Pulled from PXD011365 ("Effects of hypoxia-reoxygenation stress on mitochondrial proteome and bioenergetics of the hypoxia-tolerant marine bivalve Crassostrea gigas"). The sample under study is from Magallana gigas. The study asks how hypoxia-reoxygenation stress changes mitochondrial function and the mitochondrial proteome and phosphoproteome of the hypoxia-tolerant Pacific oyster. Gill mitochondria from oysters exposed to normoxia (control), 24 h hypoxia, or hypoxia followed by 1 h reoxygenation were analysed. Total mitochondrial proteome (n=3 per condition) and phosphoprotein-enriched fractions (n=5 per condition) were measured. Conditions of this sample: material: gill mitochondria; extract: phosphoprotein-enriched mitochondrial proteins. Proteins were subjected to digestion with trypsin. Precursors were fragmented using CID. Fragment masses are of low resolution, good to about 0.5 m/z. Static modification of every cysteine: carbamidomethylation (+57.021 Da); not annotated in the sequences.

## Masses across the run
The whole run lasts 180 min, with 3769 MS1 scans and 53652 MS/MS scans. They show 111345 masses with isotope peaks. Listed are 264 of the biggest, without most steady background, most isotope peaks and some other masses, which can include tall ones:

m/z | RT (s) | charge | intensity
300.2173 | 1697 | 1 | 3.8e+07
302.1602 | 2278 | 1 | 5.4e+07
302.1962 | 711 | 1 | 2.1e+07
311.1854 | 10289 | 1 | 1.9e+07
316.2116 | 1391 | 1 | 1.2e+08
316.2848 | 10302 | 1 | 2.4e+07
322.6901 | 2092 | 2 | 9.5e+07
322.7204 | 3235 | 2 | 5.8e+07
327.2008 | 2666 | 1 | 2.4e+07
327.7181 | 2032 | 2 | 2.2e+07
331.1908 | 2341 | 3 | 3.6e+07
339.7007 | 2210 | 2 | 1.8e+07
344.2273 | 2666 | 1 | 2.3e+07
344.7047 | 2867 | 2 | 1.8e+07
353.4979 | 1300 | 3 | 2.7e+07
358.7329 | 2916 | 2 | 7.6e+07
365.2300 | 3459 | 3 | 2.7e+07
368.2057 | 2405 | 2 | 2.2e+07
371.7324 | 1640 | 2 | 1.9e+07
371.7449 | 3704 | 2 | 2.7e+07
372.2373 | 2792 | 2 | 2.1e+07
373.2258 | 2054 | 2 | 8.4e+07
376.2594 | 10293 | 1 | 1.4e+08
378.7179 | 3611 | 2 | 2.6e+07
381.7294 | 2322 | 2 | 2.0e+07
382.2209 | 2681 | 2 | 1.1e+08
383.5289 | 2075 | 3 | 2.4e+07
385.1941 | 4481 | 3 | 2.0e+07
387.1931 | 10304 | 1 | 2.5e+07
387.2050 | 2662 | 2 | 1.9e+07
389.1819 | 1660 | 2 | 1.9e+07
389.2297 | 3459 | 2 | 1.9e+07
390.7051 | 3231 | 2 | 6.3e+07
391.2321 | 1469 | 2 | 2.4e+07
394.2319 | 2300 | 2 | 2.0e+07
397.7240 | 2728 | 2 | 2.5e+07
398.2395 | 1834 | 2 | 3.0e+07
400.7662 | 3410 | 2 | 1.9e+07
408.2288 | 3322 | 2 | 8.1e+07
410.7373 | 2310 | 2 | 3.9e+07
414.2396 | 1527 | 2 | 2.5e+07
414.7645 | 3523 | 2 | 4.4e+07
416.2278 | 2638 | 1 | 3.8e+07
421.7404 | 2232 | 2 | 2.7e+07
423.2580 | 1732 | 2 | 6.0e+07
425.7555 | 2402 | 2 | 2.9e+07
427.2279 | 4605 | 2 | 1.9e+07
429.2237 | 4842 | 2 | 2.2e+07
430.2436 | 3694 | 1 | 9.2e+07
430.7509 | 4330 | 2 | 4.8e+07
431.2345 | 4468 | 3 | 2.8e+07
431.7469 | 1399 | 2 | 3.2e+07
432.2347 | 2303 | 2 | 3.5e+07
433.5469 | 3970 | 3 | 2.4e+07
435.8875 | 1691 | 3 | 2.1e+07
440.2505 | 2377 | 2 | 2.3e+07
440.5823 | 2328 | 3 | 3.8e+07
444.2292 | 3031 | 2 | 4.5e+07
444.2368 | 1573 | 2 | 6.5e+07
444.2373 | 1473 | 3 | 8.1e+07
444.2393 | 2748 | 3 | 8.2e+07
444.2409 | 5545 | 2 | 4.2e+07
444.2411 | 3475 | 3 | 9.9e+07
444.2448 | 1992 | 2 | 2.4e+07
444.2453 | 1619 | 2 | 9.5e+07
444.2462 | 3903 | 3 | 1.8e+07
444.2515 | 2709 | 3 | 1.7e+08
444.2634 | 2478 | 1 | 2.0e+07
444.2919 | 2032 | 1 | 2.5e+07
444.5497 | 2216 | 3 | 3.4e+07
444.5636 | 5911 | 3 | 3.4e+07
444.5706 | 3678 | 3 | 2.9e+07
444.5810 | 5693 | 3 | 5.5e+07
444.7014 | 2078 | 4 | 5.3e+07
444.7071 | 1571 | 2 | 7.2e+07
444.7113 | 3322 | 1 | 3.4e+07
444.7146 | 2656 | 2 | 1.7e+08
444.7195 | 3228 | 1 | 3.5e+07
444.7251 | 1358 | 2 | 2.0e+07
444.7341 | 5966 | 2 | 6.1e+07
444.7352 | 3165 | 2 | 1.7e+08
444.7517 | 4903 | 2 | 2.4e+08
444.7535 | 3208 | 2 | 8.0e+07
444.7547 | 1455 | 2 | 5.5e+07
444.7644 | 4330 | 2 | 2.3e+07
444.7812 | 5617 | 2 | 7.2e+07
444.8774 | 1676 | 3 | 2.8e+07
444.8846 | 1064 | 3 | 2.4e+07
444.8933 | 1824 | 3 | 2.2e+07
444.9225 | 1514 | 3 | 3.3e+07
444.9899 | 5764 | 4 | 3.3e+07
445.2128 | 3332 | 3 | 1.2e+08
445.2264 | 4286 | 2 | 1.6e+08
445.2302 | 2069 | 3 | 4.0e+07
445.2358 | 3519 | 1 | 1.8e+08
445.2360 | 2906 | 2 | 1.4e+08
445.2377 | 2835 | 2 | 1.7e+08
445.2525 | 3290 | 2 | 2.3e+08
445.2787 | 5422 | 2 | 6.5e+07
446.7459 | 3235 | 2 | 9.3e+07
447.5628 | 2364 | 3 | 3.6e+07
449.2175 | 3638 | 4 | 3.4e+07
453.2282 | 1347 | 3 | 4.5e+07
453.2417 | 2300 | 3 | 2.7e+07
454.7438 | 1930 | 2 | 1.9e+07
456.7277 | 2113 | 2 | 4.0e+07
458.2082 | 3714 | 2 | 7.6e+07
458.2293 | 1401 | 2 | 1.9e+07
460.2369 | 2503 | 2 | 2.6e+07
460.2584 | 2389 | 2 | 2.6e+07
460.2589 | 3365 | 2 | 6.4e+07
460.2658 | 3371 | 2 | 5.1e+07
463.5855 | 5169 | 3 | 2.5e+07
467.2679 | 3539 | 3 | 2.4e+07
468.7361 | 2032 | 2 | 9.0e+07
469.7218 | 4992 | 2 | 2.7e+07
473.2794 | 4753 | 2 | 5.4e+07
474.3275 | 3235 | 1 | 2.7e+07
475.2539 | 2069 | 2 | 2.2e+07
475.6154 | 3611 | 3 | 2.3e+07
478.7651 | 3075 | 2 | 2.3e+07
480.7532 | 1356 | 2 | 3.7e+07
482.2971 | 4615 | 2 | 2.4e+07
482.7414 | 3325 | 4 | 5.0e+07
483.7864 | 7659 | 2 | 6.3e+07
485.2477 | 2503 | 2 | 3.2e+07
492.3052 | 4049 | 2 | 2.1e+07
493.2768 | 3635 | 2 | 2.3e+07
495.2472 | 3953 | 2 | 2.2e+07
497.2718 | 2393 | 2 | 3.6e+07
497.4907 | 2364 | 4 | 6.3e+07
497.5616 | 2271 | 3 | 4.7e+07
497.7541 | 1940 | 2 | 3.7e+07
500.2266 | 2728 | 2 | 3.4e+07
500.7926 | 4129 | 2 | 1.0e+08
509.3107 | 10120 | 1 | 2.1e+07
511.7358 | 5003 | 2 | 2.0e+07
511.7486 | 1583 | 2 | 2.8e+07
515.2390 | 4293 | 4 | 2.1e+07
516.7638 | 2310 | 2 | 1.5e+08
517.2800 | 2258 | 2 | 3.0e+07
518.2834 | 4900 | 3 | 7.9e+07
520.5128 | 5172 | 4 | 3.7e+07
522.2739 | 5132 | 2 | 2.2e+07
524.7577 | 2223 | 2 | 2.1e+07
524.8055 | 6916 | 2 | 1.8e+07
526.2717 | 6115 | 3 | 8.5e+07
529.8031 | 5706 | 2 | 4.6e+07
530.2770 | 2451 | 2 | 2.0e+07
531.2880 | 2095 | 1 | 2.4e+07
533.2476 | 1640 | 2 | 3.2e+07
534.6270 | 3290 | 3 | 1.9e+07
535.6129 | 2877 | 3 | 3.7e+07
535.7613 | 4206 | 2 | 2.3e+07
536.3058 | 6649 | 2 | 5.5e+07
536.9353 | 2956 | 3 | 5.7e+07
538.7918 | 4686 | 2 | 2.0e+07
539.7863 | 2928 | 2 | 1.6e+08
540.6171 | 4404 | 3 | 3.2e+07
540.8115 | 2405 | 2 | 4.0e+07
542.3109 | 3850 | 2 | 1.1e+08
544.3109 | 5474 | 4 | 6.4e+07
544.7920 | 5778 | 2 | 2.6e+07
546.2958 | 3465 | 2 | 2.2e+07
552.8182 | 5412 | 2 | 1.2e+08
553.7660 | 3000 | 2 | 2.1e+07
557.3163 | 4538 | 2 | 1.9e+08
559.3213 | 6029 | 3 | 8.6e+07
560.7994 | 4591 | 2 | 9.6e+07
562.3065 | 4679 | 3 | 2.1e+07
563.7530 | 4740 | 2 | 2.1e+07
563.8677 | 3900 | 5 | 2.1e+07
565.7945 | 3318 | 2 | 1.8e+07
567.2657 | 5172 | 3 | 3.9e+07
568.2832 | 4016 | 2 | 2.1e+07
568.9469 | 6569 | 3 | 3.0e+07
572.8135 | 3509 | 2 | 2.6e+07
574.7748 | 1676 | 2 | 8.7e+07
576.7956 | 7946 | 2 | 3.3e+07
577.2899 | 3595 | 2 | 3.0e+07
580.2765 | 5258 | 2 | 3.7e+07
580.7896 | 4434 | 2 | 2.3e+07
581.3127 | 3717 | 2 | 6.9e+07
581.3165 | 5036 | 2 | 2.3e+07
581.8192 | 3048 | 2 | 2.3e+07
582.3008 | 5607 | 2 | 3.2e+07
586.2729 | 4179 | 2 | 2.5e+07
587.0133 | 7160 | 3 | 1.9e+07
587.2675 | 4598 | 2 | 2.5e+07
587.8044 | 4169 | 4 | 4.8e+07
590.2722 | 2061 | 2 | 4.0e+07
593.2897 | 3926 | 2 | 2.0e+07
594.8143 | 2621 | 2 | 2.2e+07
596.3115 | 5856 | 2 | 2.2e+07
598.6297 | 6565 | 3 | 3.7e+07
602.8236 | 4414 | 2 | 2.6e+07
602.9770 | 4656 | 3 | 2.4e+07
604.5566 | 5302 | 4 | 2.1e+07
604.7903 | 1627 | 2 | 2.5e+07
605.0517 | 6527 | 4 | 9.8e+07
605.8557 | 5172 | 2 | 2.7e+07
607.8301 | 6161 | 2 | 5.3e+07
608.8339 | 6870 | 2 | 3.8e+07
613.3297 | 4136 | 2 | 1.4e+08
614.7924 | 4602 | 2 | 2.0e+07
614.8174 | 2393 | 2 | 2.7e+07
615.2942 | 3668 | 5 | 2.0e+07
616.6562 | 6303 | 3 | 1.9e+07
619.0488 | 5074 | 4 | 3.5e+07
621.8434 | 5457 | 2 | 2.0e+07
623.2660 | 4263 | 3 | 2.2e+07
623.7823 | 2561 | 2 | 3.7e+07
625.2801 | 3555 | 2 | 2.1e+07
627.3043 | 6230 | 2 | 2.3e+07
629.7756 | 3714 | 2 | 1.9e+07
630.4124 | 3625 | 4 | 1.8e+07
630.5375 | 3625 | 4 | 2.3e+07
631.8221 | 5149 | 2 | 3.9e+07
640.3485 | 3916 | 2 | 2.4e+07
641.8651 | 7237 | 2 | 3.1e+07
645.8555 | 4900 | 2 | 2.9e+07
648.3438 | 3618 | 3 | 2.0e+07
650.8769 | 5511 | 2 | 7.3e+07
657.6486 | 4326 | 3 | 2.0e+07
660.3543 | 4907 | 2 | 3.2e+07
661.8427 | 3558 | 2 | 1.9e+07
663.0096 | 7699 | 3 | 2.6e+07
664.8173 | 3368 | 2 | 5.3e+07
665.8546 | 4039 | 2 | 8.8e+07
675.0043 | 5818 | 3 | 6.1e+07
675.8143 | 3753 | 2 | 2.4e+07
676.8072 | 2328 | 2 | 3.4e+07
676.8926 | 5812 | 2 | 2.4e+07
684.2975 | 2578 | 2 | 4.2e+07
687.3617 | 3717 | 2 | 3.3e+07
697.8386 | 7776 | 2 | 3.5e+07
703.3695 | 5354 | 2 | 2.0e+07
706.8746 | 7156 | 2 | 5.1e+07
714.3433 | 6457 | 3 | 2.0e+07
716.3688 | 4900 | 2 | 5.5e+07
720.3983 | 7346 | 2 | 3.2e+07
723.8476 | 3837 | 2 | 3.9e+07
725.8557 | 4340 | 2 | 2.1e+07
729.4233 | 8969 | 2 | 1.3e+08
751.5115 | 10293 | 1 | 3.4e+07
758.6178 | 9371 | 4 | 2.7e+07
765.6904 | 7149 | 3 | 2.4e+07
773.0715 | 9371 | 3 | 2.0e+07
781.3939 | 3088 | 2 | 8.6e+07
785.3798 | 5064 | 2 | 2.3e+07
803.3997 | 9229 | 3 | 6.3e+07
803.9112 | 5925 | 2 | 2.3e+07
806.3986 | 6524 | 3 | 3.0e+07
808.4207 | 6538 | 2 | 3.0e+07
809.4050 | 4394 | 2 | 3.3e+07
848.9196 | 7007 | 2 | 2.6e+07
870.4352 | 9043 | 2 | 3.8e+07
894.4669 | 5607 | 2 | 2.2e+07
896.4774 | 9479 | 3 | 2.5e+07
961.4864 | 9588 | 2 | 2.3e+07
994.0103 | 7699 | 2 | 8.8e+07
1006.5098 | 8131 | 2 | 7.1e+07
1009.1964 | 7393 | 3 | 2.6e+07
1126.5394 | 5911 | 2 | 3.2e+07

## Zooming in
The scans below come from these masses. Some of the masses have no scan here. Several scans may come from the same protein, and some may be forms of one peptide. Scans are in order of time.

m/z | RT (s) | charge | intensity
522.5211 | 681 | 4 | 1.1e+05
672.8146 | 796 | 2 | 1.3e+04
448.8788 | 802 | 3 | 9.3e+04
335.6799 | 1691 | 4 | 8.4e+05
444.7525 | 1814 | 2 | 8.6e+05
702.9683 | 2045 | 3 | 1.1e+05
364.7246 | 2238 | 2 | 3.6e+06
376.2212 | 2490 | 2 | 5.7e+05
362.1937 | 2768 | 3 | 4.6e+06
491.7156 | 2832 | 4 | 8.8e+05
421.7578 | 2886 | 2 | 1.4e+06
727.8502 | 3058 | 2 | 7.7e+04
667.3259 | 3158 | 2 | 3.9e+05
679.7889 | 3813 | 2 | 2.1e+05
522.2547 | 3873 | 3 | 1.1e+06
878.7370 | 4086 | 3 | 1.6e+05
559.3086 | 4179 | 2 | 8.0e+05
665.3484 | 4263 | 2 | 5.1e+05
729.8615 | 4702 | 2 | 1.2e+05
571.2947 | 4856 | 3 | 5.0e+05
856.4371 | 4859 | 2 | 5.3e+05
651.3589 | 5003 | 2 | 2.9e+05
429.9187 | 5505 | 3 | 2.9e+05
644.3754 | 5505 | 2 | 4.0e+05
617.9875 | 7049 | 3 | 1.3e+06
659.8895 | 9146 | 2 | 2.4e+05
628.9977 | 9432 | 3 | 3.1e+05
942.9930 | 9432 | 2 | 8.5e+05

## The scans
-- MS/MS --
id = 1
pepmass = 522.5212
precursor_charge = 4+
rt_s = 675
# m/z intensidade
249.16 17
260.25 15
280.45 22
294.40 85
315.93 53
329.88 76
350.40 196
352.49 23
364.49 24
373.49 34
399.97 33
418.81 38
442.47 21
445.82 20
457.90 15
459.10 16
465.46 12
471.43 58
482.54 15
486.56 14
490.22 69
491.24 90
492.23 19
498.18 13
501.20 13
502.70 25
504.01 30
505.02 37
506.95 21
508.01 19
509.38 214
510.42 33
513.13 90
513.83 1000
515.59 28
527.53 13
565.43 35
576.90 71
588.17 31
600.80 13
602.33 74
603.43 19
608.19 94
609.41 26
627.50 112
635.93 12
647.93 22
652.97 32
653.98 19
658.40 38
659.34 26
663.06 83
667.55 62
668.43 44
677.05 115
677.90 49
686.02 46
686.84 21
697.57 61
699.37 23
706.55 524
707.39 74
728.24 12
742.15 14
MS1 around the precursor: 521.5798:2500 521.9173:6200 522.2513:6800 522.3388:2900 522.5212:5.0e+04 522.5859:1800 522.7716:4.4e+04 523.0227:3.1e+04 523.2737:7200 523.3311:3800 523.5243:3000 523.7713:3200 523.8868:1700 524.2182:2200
Peptide call: SQSEGVKIEQTAELPDSLR
Confidence: 40%
Other contenders: something unlisted 60%
Explained peaks:
- y5(2+), 294.40
- y4, 490.22
- y10(2+), 565.43
- b6, 588.17

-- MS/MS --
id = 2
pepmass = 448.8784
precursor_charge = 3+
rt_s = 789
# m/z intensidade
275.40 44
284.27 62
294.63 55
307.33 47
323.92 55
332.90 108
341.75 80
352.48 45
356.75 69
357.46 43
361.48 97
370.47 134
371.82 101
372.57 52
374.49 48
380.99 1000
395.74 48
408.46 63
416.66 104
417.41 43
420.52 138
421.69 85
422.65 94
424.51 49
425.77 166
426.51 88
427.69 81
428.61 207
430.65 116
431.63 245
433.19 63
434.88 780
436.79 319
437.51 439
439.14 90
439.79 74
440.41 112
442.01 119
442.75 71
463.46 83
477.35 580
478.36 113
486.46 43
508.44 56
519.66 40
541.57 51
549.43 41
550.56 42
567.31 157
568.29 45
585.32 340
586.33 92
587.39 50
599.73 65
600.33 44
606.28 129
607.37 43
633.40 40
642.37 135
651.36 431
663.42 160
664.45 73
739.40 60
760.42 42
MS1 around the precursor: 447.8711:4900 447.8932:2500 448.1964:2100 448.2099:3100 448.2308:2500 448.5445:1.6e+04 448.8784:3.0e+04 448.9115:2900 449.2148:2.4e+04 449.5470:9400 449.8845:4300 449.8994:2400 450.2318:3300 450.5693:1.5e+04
Peptide call: SVHSSSPGEGICK
Confidence: 99%
Explained peaks:
- y7(2+), 380.99
- b9(2+), 434.88
- y4, 477.35
- b6, 585.32
- b9-H2O(2+), 425.77
- y6, 663.42
- b6-H2O, 567.31
- b8(2+), 370.47
- y5, 606.28
- y4+i, 478.36
- b8-H2O(2+), 361.48
- b6+i, 586.33
- b10(2+), 463.46
- b7(2+), 341.75
- b8, 739.40
- b6-H2O+i, 568.29
- y5+i, 607.37
- y7, 760.42

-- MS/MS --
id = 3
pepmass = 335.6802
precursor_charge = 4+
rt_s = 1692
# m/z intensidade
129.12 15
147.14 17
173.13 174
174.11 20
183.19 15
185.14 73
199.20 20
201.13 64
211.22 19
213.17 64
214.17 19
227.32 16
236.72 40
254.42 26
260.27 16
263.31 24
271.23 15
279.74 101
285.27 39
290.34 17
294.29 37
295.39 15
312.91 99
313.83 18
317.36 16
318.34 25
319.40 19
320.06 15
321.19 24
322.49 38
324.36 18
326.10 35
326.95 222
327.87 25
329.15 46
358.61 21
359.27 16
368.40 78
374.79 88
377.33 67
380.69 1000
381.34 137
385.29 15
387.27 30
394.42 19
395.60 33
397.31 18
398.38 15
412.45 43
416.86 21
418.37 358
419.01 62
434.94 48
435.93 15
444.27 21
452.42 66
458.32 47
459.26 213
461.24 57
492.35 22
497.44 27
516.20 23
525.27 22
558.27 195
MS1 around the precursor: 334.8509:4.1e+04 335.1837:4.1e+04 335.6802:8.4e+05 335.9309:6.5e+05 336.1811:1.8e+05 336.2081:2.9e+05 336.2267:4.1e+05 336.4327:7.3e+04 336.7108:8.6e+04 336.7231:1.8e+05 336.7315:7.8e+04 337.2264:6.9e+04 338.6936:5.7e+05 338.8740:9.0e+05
Peptide call: SLRDDEVQHIK
Confidence: 99%
Explained peaks:
- y9(3+), 380.69
- y10(3+), 418.37
- a2, 173.13
- y5(2+), 312.91
- y6(2+), 377.33
- b2, 201.13
- y8(2+), 492.35
- y4, 525.27

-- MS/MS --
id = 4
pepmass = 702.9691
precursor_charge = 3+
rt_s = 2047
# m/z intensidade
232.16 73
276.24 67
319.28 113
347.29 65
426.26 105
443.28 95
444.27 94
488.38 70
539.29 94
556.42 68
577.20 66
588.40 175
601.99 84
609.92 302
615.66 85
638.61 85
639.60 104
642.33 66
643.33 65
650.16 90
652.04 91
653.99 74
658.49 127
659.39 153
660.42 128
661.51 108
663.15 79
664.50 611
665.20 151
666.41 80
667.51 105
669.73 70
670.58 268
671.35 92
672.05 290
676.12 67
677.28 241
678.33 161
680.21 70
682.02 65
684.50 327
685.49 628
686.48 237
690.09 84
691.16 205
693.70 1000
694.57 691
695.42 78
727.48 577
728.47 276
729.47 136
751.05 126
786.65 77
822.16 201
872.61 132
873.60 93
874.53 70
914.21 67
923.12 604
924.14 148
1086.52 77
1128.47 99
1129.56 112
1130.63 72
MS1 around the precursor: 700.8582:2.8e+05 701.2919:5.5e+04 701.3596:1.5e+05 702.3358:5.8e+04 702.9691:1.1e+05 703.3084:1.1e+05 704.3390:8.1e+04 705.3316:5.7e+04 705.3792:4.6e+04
Peptide call: no peptide assigned

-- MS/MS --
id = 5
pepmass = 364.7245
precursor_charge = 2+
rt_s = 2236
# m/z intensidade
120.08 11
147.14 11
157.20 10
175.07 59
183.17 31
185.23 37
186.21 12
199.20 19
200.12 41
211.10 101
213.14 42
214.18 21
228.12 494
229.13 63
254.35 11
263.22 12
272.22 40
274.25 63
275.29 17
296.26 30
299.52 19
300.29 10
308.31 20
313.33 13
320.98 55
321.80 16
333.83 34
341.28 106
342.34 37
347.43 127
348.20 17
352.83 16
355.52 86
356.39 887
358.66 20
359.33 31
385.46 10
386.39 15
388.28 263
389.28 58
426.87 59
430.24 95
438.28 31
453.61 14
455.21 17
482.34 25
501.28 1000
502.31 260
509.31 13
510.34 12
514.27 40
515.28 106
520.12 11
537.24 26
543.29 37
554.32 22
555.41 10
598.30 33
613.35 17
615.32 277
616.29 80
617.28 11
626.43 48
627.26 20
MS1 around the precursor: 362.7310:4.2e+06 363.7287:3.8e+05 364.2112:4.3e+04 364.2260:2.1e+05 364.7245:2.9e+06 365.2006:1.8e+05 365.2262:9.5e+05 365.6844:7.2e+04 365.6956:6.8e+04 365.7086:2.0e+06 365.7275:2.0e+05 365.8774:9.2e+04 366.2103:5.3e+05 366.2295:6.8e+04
Peptide call: no peptide assigned

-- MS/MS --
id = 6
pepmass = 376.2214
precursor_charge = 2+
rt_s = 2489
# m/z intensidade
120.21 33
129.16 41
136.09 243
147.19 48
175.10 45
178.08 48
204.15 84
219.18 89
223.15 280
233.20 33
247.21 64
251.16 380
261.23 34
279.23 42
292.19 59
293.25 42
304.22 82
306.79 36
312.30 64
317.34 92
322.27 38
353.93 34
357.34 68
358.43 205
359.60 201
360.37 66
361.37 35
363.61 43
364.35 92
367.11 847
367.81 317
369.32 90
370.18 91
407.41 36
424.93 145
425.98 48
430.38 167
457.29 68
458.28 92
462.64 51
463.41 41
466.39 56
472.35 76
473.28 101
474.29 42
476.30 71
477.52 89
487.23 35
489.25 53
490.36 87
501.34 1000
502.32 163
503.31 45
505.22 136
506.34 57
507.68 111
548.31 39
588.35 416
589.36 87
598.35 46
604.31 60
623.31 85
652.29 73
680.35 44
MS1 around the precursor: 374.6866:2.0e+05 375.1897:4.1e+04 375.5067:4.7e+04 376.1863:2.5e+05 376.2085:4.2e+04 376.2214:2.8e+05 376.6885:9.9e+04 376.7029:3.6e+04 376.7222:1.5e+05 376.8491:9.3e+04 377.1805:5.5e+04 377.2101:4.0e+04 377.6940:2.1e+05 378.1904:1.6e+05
Peptide call: YSALLGK
Confidence: 90%
Explained peaks:
- y5, 501.34
- precursor-H2O(2+), 367.11
- y6, 588.35
- b2, 251.16
- a2, 223.15
- y4, 430.38
- y5+i, 502.32
- y3, 317.34
- y6+i, 589.36
- y2, 204.15
- b3-H2O, 304.22
- y1, 147.19
- y1-H2O, 129.16
- b5, 548.31
- b3, 322.27
- b2-H2O, 233.20

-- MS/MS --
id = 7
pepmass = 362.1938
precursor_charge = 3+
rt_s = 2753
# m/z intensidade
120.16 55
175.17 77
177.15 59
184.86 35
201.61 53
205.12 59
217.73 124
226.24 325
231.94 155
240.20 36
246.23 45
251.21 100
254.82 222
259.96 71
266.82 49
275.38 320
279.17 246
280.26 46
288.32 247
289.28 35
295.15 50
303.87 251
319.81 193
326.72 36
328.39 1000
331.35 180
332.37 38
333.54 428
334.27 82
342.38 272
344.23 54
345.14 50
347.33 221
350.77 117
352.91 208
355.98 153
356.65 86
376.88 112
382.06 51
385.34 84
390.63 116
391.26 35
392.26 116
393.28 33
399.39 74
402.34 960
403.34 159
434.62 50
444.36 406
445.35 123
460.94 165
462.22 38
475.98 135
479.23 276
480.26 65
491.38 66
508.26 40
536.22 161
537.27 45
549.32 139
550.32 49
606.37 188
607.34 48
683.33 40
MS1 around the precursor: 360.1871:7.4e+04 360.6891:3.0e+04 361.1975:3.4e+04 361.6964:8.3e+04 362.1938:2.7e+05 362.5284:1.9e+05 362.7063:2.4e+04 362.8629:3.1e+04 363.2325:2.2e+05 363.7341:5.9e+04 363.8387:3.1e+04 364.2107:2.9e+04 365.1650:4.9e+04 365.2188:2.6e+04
Peptide call: GNHGLGFNIR
Confidence: 95%
Explained peaks:
- y3, 402.34
- y4(2+), 275.38
- b5, 479.23
- b7(2+), 342.38
- y5(2+), 303.87
- y2, 288.32
- y5, 606.37
- b6, 536.22
- y3+i, 403.34
- y4, 549.32
- y1, 175.17
- b8(2+), 399.39
- b5+i, 480.26
- immonium F, 120.16
- y3(2+), 201.61
- y4+i, 550.32
- y5+i, 607.34
- b6+i, 537.27
- b7, 683.33
- b5-NH3, 462.22
- b5(2+), 240.20

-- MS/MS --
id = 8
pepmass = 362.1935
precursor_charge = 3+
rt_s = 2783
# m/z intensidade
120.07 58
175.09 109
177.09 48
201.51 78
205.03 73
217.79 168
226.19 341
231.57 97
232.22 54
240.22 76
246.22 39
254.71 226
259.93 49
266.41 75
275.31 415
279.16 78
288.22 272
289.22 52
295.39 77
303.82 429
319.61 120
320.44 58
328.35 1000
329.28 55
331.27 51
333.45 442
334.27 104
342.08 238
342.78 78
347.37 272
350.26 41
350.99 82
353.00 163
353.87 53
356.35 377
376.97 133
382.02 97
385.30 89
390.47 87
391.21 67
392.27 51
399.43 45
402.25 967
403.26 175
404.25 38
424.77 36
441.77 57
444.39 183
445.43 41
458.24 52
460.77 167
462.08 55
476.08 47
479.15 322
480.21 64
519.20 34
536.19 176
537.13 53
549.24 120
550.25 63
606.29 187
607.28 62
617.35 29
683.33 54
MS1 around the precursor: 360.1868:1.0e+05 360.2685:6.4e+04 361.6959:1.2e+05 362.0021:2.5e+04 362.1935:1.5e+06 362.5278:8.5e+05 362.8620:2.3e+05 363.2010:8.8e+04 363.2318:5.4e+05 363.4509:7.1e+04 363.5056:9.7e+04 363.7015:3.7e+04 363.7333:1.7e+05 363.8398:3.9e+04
The same precursor as scan 7. Shared peaks include scan 7's b7(2+), y1, y2, y3, y4, y4(2+), y5 and y5(2+).
Peptide call: GNHGLGFNIR
Confidence: 99%
Explained peaks:
- y3, 402.25
- y5(2+), 303.82
- y4(2+), 275.31
- precursor-H2O(3+), 356.35
- b5, 479.15
- y2, 288.22
- b7(2+), 342.08
- y5, 606.29
- b6, 536.19
- y3+i, 403.26
- y4, 549.24
- y1, 175.09
- b5-NH3(2+) or b5-H2O(2+), 231.57
- b5(2+), 240.22
- b5+i, 480.21
- y5+i, 607.28
- immonium F, 120.07
- b7, 683.33
- b6+i, 537.13

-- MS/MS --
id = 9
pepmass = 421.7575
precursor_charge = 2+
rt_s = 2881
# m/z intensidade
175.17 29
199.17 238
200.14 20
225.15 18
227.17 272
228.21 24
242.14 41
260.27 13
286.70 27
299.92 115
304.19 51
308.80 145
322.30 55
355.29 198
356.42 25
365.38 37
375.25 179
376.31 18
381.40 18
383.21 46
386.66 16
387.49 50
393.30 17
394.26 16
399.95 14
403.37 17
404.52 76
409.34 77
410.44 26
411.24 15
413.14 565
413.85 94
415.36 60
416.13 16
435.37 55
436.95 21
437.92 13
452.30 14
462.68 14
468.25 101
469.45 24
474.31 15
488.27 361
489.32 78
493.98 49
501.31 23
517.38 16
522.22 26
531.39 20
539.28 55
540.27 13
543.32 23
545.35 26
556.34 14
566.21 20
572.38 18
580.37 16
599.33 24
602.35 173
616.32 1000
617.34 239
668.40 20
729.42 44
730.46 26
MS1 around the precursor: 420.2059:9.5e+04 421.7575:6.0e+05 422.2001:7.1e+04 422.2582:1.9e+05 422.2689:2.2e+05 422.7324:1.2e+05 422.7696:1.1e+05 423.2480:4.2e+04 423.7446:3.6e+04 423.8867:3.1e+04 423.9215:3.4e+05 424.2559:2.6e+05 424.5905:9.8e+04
Peptide call: ILQLAER
Confidence: 95%
Explained peaks:
- y5, 616.32
- precursor-H2O(2+), 413.14
- y4, 488.27
- b2, 227.17
- y5+i, 617.34
- a2, 199.17
- b3, 355.29
- y3, 375.25
- y5(2+), 308.80
- b4, 468.25
- y4+i, 489.32
- b5, 539.28
- y2, 304.19
- y6, 729.42
- y1, 175.17
- y6+i, 730.46
- b3+i, 356.42
- b4+i, 469.45
- y5-NH3, 599.33
- y3+i, 376.31
- b5+i, 540.27

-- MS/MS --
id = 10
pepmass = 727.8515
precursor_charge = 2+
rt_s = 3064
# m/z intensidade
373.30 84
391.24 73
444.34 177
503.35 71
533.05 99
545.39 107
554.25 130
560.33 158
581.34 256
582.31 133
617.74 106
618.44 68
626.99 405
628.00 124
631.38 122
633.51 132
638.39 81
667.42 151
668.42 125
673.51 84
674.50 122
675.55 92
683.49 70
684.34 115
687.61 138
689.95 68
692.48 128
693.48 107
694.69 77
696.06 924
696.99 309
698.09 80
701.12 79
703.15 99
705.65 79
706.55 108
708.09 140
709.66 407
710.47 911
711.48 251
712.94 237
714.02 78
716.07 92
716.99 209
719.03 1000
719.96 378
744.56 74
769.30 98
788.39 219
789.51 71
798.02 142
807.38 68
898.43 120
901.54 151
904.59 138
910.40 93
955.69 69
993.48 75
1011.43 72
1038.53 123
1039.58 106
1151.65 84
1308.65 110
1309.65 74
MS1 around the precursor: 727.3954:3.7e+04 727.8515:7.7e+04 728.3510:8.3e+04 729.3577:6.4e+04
Peptide call: (ac)-M(ox)NLHINETPAEK
Confidence: 99%
Explained peaks:
- precursor-H2O(2+), 719.03
- y7, 788.39
- y4, 444.34
- b5, 667.42
- y8, 901.54
- y11(2+), 633.51
- b4, 554.25
- y9, 1038.53
- y6, 674.50
- b11, 1308.65
- y5, 545.39
- b7, 910.40
- y10, 1151.65
- b8-H2O, 993.48
- b11+i, 1309.65
- b6(2+), 391.24
- b8, 1011.43
- y7+i, 789.51

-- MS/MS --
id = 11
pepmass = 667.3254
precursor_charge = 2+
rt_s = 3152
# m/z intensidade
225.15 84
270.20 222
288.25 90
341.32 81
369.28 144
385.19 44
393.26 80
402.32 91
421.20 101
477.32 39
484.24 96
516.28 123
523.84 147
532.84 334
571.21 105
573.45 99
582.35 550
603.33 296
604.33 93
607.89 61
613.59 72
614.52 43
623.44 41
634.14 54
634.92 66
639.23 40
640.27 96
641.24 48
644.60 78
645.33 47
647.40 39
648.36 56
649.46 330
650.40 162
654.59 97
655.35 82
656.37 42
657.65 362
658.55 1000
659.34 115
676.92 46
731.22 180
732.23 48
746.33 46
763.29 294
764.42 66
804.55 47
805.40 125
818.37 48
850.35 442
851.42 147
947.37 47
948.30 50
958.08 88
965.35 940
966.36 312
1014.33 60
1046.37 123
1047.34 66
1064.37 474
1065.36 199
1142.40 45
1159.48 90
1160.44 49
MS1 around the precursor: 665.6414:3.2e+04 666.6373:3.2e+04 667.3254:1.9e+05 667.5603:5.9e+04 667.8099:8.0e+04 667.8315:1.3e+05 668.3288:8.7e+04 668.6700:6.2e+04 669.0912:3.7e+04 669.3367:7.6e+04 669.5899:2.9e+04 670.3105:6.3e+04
Peptide call: GLVVDSCSNNLR
Confidence: 90%
Explained peaks:
- precursor-H2O(2+), 658.55
- y8, 965.35
- y10(2+), 582.35
- y9, 1064.37
- y7, 850.35
- y9(2+), 532.84
- y8+i, 966.36
- y5, 603.33
- y6, 763.29
- b3, 270.20
- y9+i, 1065.36
- b7, 731.22
- y7+i, 851.42
- b4, 369.28
- y4, 516.28
- b10, 1046.37
- b6, 571.21
- y10-H2O(2+), 573.45
- b5, 484.24
- y5+i, 604.33
- y3, 402.32
- y2, 288.25
- b11, 1159.48
- y6+i, 764.42
- y8-NH3, 948.30
- b11+i, 1160.44
- b8, 818.37
- b7+i, 732.23
- y8-H2O, 947.37
- y6-NH3, 746.33
- b11-NH3, 1142.40
- y3-NH3, 385.19

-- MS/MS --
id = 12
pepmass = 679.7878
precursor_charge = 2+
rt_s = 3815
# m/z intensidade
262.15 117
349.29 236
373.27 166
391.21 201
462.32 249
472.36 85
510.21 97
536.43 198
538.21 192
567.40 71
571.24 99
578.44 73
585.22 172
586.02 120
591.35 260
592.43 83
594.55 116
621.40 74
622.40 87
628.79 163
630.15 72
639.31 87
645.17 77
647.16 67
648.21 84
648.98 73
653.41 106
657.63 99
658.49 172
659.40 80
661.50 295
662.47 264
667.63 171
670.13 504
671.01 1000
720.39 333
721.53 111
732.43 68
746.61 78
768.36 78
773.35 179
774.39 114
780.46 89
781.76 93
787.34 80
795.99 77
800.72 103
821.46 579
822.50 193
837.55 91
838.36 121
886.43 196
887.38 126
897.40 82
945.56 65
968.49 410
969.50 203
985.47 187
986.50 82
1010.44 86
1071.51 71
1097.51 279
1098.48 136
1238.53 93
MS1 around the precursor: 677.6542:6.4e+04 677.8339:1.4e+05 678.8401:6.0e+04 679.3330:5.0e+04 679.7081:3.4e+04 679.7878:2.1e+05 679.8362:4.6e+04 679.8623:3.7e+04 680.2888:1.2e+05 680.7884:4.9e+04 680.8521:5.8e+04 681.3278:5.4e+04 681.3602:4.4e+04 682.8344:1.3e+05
Peptide call: unidentified

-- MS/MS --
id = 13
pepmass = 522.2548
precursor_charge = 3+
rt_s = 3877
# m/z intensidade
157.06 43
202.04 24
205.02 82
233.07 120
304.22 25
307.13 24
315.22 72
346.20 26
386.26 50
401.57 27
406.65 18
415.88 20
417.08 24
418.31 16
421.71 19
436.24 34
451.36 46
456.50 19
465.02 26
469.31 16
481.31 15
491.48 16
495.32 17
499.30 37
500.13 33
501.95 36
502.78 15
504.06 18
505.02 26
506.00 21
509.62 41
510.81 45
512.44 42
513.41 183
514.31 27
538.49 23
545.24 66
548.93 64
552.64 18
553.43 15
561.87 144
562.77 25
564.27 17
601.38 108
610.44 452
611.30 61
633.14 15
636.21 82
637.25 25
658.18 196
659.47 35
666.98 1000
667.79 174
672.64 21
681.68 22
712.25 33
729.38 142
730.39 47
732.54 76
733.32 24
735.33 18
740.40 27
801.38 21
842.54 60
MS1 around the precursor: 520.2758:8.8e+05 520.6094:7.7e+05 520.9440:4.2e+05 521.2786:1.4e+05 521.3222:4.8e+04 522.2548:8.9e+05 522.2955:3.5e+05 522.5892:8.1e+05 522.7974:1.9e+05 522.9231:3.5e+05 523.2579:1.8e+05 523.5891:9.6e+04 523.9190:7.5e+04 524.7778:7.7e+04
Peptide call: TMIPHSYVSIECK
Confidence: 99%
Explained peaks:
- y11(2+), 666.98
- y10(2+), 610.44
- y11-H2O(2+) or y11-NH3(2+), 658.18
- y9(2+), 561.87
- b2, 233.07
- y10-H2O(2+), 601.38
- a2, 205.02
- y5, 636.21
- y3, 436.24
- b3, 346.20
- y5+i, 637.25
- y2, 307.13
- y6, 735.33

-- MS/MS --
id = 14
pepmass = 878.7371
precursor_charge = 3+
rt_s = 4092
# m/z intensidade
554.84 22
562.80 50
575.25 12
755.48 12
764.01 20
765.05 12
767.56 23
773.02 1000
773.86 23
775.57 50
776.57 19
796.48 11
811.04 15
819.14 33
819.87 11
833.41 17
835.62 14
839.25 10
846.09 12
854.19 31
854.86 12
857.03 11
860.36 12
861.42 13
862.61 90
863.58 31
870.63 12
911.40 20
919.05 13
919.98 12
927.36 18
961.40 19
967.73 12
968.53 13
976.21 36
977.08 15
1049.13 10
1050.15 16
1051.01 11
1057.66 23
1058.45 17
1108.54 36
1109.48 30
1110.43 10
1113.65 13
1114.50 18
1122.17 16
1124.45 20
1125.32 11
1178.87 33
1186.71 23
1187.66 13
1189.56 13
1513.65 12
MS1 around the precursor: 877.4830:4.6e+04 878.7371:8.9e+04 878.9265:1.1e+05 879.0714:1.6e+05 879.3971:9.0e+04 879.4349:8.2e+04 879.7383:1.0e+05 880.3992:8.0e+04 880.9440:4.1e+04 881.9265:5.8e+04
Peptide call: MMEEYNISSPQTVPATGPHGM(ox)VNK
Confidence: 80%
Other contenders: M(ox)MEEYNISSPQTVPATGPHGMVNK 5%; something unlisted 15%
Explained peaks (first sequence):
- y17(2+), 862.61
- y11(2+), 562.80
- y15(2+), 775.57
- y19(2+), 976.21
- y16(2+), 819.14
- y20(2+), 1057.66
- y22(2+), 1186.71
- b7, 911.40

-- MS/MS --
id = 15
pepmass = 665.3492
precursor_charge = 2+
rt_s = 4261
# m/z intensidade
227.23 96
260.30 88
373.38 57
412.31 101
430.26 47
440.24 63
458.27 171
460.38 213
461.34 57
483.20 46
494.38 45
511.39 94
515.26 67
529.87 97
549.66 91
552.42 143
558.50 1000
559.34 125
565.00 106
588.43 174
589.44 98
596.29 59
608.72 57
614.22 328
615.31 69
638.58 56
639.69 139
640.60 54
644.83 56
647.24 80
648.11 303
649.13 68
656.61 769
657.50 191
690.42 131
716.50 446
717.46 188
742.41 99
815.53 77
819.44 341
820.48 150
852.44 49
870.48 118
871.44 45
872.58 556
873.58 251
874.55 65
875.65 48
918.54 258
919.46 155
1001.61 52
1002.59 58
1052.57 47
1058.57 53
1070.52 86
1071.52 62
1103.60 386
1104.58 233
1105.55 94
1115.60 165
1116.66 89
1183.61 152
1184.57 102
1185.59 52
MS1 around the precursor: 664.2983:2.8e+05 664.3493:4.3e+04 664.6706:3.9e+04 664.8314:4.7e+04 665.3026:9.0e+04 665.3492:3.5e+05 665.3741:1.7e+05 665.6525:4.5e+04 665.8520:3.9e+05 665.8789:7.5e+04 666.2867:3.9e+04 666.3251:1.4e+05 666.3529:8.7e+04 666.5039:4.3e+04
Peptide call: DVGGEGVQQSLLK
Confidence: 90%
Explained peaks:
- y11(2+), 558.50
- precursor-H2O(2+), 656.61
- y8, 872.58
- y6, 716.50
- b7, 614.22
- y8+i, 873.58
- y4, 460.38
- y6+i, 717.46
- y5, 588.43
- b5, 458.27
- y11, 1115.60
- b12, 1183.61
- b9, 870.48
- b12+i, 1184.57
- b8, 742.41
- y10(2+), 529.87
- y11+i, 1116.66
- y2, 260.30
- b11, 1070.52
- y7, 815.53
- b7+i, 615.31
- b6, 515.26
- b5-H2O, 440.24
- b11+i, 1071.52
- b7-H2O, 596.29
- y3, 373.38
- y4+i, 461.34
- y10, 1058.57
- y9, 1001.61
- b9-H2O, 852.44
- a5, 430.26
- b11-H2O, 1052.57
- b9+i, 871.44

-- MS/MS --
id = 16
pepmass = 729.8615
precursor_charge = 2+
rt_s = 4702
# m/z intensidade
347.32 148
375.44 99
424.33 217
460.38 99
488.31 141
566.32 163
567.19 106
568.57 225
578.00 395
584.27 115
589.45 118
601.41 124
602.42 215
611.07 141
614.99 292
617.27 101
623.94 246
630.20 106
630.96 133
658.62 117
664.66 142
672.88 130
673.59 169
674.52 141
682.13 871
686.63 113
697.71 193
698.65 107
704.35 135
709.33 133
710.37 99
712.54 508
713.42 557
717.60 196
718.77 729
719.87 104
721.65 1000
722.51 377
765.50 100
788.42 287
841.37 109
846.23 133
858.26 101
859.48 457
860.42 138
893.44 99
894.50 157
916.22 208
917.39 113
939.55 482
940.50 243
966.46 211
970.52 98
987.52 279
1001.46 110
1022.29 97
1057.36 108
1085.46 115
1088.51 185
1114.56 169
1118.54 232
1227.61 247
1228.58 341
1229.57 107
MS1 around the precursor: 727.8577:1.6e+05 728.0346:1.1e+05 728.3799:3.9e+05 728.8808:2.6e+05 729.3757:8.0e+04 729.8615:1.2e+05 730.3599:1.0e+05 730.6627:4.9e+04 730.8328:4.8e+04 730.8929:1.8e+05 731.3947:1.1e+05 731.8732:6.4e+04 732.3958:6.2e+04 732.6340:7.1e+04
Peptide call: not identified

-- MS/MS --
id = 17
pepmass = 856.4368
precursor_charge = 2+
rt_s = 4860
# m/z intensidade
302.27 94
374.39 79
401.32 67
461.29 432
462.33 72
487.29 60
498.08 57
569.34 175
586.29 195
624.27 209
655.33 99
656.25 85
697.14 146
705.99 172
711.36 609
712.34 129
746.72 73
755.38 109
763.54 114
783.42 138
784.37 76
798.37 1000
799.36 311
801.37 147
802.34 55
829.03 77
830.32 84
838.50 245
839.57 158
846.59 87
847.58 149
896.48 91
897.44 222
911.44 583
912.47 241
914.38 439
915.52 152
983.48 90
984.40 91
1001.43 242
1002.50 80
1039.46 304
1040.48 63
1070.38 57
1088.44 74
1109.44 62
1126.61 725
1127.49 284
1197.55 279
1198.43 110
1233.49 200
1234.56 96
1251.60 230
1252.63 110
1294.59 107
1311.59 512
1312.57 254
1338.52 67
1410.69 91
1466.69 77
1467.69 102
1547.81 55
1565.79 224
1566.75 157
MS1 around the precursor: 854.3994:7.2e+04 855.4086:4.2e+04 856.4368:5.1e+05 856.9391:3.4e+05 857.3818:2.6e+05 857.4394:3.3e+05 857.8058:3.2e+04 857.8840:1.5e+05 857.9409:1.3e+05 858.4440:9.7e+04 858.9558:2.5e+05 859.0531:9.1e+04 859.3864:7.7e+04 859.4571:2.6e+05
Peptide call: AMVVNASQLSSYSQVK
Confidence: 99%
Explained peaks:
- y7, 798.37
- y10, 1126.61
- y6, 711.36
- y8, 911.44
- y12, 1311.59
- b9, 914.38
- y4, 461.29
- y7+i, 799.36
- y9, 1039.46
- y10+i, 1127.49
- y11, 1197.55
- y12+i, 1312.57
- b10, 1001.43
- y8+i, 912.47
- b12, 1251.60
- b15, 1565.79
- b9-NH3, 897.44
- y5, 624.27
- b12-H2O, 1233.49
- b6, 586.29
- b6-NH3, 569.34
- y13(2+), 705.99
- b15+i, 1566.75
- b9+i, 915.52
- precursor-H2O(2+), 847.58
- b8, 801.37
- b8-H2O, 783.42
- y6+i, 712.34
- b12+i, 1252.63
- y11+i, 1198.43
- y14(2+), 755.38
- y12-NH3, 1294.59
- b7-H2O, 655.33
- b3, 302.27
- b10-NH3, 984.40
- y13, 1410.69
- b9-H2O, 896.48
- b10-H2O, 983.48
- b10+i, 1002.50
- y3, 374.39
- b14, 1466.69
- b11, 1088.44
- y4+i, 462.33
- b13, 1338.52
- b4, 401.32
- y9+i, 1040.48
- y10-NH3, 1109.44
- a5, 487.29
- b11-H2O, 1070.38
- b5-NH3, 498.08
- b15-H2O, 1547.81
- b8+i, 802.34

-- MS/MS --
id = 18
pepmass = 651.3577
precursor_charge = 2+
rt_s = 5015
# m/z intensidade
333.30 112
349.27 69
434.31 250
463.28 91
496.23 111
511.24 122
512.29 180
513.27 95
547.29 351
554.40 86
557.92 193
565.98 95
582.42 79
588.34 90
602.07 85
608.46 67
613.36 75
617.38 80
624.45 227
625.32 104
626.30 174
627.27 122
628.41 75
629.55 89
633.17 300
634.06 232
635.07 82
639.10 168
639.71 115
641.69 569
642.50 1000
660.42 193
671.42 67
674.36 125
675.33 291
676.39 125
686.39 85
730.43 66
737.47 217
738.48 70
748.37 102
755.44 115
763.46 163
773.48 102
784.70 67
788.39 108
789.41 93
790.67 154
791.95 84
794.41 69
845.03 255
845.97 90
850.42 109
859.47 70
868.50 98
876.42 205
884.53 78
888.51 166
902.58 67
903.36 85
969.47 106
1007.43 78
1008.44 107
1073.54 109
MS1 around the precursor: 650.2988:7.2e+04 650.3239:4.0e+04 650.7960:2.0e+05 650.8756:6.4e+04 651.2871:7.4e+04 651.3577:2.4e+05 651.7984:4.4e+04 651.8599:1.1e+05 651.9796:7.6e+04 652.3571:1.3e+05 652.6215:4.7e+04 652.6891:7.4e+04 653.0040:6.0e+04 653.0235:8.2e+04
Peptide call: EVNADLIITGTR
Confidence: 99%
Explained peaks:
- precursor-H2O(2+), 642.50
- y5, 547.29
- y4, 434.31
- b7-H2O, 737.47
- y6, 660.42
- b5-NH3, 512.29
- y8, 888.51
- b5-H2O, 511.24
- b7, 755.44
- y3, 333.30
- b8-H2O, 850.42
- y10, 1073.54
- b9, 969.47
- y7, 773.48
- b8, 868.50

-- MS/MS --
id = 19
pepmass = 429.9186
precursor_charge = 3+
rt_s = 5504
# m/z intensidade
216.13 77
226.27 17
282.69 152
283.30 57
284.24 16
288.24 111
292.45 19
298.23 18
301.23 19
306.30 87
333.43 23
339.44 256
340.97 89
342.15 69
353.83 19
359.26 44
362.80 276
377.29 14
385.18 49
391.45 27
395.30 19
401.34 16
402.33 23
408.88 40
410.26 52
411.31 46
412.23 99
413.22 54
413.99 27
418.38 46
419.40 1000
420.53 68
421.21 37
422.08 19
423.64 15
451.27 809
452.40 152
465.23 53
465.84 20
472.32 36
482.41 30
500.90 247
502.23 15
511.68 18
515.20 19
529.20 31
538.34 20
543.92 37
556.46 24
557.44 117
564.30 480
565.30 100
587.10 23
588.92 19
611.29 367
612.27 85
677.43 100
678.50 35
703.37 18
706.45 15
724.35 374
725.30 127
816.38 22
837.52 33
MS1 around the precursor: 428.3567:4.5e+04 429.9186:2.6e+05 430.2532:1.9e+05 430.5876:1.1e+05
Peptide call: RLDPELLYLR
Confidence: 99%
Explained peaks:
- b7(2+), 419.40
- y3, 451.27
- y4, 564.30
- b6, 724.35
- b5, 611.29
- b6(2+), 362.80
- y5(2+), 339.44
- b8(2+) or y8-H2O(2+), 500.90
- y4(2+), 282.69
- b6+i, 725.30
- b9(2+) or y9-H2O(2+), 557.44
- y2, 288.24
- y4+i, 565.30
- y5, 677.43
- b5(2+), 306.30
- b5+i, 612.27
- b4-NH3, 465.23
- b3, 385.18
- y5+i, 678.50
- b7, 837.52
- b4, 482.41

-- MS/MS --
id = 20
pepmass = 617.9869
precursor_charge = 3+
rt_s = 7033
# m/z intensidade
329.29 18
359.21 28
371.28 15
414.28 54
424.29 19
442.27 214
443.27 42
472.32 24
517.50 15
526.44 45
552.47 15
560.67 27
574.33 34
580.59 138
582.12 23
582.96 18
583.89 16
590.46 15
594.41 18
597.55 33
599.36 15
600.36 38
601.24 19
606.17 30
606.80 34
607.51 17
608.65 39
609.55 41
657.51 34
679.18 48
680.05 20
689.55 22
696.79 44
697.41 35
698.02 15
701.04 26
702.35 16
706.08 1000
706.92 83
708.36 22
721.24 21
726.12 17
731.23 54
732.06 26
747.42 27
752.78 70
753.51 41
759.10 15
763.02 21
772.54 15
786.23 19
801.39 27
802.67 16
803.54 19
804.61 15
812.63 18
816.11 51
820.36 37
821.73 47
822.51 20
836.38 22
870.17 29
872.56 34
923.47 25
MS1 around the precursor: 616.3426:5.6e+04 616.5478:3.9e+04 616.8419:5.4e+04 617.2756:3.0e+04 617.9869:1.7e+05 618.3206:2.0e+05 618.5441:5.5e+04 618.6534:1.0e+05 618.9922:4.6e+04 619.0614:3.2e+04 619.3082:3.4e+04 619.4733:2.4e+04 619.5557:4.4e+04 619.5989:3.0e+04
Peptide call: GGVDIPYVQGDSGIFVTK
Confidence: 90%
Explained peaks:
- y13(2+), 706.08
- b5, 442.27
- y10(2+), 526.44
- b5+i, 443.27
- y12(2+), 657.51
- b8, 801.39
- y9, 923.47

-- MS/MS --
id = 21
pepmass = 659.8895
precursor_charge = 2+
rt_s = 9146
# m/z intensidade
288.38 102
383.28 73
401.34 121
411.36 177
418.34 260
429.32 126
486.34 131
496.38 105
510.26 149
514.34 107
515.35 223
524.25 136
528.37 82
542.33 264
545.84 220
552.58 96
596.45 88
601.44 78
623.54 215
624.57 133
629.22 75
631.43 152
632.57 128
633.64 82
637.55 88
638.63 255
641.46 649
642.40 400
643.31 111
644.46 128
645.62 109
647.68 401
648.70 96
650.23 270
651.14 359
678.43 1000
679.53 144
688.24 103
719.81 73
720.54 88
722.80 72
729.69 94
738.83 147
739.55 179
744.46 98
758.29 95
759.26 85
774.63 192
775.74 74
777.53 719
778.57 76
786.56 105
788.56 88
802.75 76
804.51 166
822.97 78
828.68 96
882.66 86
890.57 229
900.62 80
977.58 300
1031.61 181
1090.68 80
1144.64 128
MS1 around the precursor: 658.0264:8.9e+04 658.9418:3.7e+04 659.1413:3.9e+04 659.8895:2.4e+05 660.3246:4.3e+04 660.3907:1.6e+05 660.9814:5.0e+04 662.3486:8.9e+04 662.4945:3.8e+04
Peptide call: LDISLVYNLLR
Confidence: 99%
Explained peaks:
- y5, 678.43
- y6, 777.53
- b6, 641.46
- precursor-H2O(2+), 651.14
- y8, 977.58
- b5, 542.33
- y7, 890.57
- y4, 515.35
- y9(2+), 545.84
- b9, 1031.61
- b7, 804.51
- y5+i, 679.53
- b5-H2O, 524.25
- b10, 1144.64
- b4, 429.32
- y3, 401.34
- a5, 514.34
- b7-H2O, 786.56
- y2, 288.38
- y9, 1090.68
- y6+i, 778.57
- y3-H2O, 383.28

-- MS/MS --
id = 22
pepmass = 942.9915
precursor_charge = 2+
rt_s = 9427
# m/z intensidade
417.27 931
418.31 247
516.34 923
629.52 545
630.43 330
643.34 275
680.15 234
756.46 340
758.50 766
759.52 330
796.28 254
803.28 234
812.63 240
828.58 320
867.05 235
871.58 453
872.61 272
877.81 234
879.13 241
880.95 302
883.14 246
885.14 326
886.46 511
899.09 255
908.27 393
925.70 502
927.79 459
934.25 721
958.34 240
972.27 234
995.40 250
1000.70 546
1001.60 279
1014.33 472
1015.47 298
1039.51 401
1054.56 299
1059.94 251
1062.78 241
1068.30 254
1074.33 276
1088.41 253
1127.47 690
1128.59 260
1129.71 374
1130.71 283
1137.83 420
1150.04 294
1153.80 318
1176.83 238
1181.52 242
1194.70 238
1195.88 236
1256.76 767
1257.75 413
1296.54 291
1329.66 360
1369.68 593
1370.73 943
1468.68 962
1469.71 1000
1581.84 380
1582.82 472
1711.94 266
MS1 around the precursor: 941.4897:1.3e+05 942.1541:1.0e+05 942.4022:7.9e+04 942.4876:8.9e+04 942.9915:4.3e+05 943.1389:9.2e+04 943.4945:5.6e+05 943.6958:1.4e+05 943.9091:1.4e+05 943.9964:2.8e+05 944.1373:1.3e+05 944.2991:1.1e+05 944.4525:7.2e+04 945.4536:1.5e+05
Peptide call: (ac)-AEASLELEELEIVLER
Confidence: 99%
Explained peaks:
- b13+i, 1469.71
- b13, 1468.68
- y3, 417.27
- y4, 516.34
- b11, 1256.76
- y6, 758.50
- precursor-H2O(2+), 934.25
- b10, 1127.47
- b12, 1369.68
- y8, 1000.70
- y5, 629.52
- y15(2+), 886.46
- b9, 1014.33
- y7, 871.58
- b11+i, 1257.75
- b14, 1581.84
- y9, 1129.71
- b7, 756.46
- y6+i, 759.52
- b9+i, 1015.47
- y9+i, 1130.71
- y8+i, 1001.60
- b6, 643.34
- y7+i, 872.61
- b10+i, 1128.59
- y3+i, 418.31

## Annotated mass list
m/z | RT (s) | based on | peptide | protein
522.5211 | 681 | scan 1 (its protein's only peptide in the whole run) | SQSEGVKIEQTAELPDSLR (only a guess) | Homeobox domain-containing protein (A0A8W8MYN2), if the peptide is right (rests on one peptide)
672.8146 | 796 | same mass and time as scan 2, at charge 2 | SVHSSSPGEGICK | UspA domain-containing protein (K1RXH3)
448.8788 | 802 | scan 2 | SVHSSSPGEGICK | UspA domain-containing protein (K1RXH3)
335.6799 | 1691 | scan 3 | SLRDDEVQHIK | Large ribosomal subunit protein bL19m (A0A8W8MXV7)
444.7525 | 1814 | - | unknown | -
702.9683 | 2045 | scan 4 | unknown | -
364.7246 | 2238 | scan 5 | unknown | -
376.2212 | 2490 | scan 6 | YSALLGK | -
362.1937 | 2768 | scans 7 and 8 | GNHGLGFNIR | Synaptojanin-2-binding protein (A0A8W8HTQ7)
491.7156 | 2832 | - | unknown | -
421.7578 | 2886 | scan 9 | ILQLAER | Large ribosomal subunit protein mL43 (A0A8W8ILX8)
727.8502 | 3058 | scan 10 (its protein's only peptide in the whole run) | (ac)-M(ox)NLHINETPAEK | PDZ domain-containing protein (A0A8W8NWB9) (rests on one peptide)
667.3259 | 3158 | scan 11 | GLVVDSCSNNLR | G-protein coupled receptors family 3 profile domain-containing protein (A0A8W8K829)
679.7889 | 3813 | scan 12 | unknown | -
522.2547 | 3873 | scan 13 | TMIPHSYVSIECK | Dihydrolipoamide acetyltransferase component of pyruvate dehydrogenase complex (A0A8W8NHE3)
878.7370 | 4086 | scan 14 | MMEEYNISSPQTVPATGPHGM(ox)VNK (site uncertain) | Dihydrolipoamide acetyltransferase component of pyruvate dehydrogenase complex (A0A8W8NHE3)
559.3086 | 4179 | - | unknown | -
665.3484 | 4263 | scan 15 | DVGGEGVQQSLLK | ATP-dependent Clp protease ATP-binding subunit clpX-like, mitochondrial (A0A8W8I7Q0)
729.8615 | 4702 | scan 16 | unknown | -
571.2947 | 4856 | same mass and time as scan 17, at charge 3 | AMVVNASQLSSYSQVK | Mitochondrial 2-oxoglutarate/malate carrier protein (K1QEP2)
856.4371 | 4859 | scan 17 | AMVVNASQLSSYSQVK | Mitochondrial 2-oxoglutarate/malate carrier protein (K1QEP2)
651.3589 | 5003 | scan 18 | EVNADLIITGTR | UspA domain-containing protein (K1RXH3)
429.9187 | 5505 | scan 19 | RLDPELLYLR | Large ribosomal subunit protein bL19m (A0A8W8MXV7)
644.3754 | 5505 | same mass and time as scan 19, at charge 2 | RLDPELLYLR | Large ribosomal subunit protein bL19m (A0A8W8MXV7)
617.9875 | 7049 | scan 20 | GGVDIPYVQGDSGIFVTK | Synaptojanin-2-binding protein (A0A8W8HTQ7)
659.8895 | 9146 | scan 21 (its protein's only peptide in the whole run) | LDISLVYNLLR | DZIP3-like HEPN domain-containing protein (A0A8W8JWX9) (rests on one peptide)
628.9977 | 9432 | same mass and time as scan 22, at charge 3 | (ac)-AEASLELEELEIVLER | Synaptojanin-2-binding protein (A0A8W8HTQ7)
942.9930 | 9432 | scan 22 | (ac)-AEASLELEELEIVLER | Synaptojanin-2-binding protein (A0A8W8HTQ7)

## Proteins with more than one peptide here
- Scans 2 and 18: 2 peptides of UspA domain-containing protein (CGI_10025135, K1RXH3, Magallana gigas). These scans cover residues 104-116 and 120-131 of its 161 residues.
- Scans 3 and 19: 2 peptides of Large ribosomal subunit protein bL19m (A0A8W8MXV7, Magallana gigas). These scans cover residues 198-207 and 292-302 of its 327 residues.
- Scans 7, 8, 20 and 22: 3 peptides of Synaptojanin-2-binding protein (A0A8W8HTQ7, Magallana gigas). These scans cover residues 2-45 of its 165 residues.
- Scans 13 and 14: 2 peptides of Dihydrolipoamide acetyltransferase component of pyruvate dehydrogenase complex (A0A8W8NHE3, Magallana gigas). These scans cover residues 174-197 and 276-288 of its 474 residues.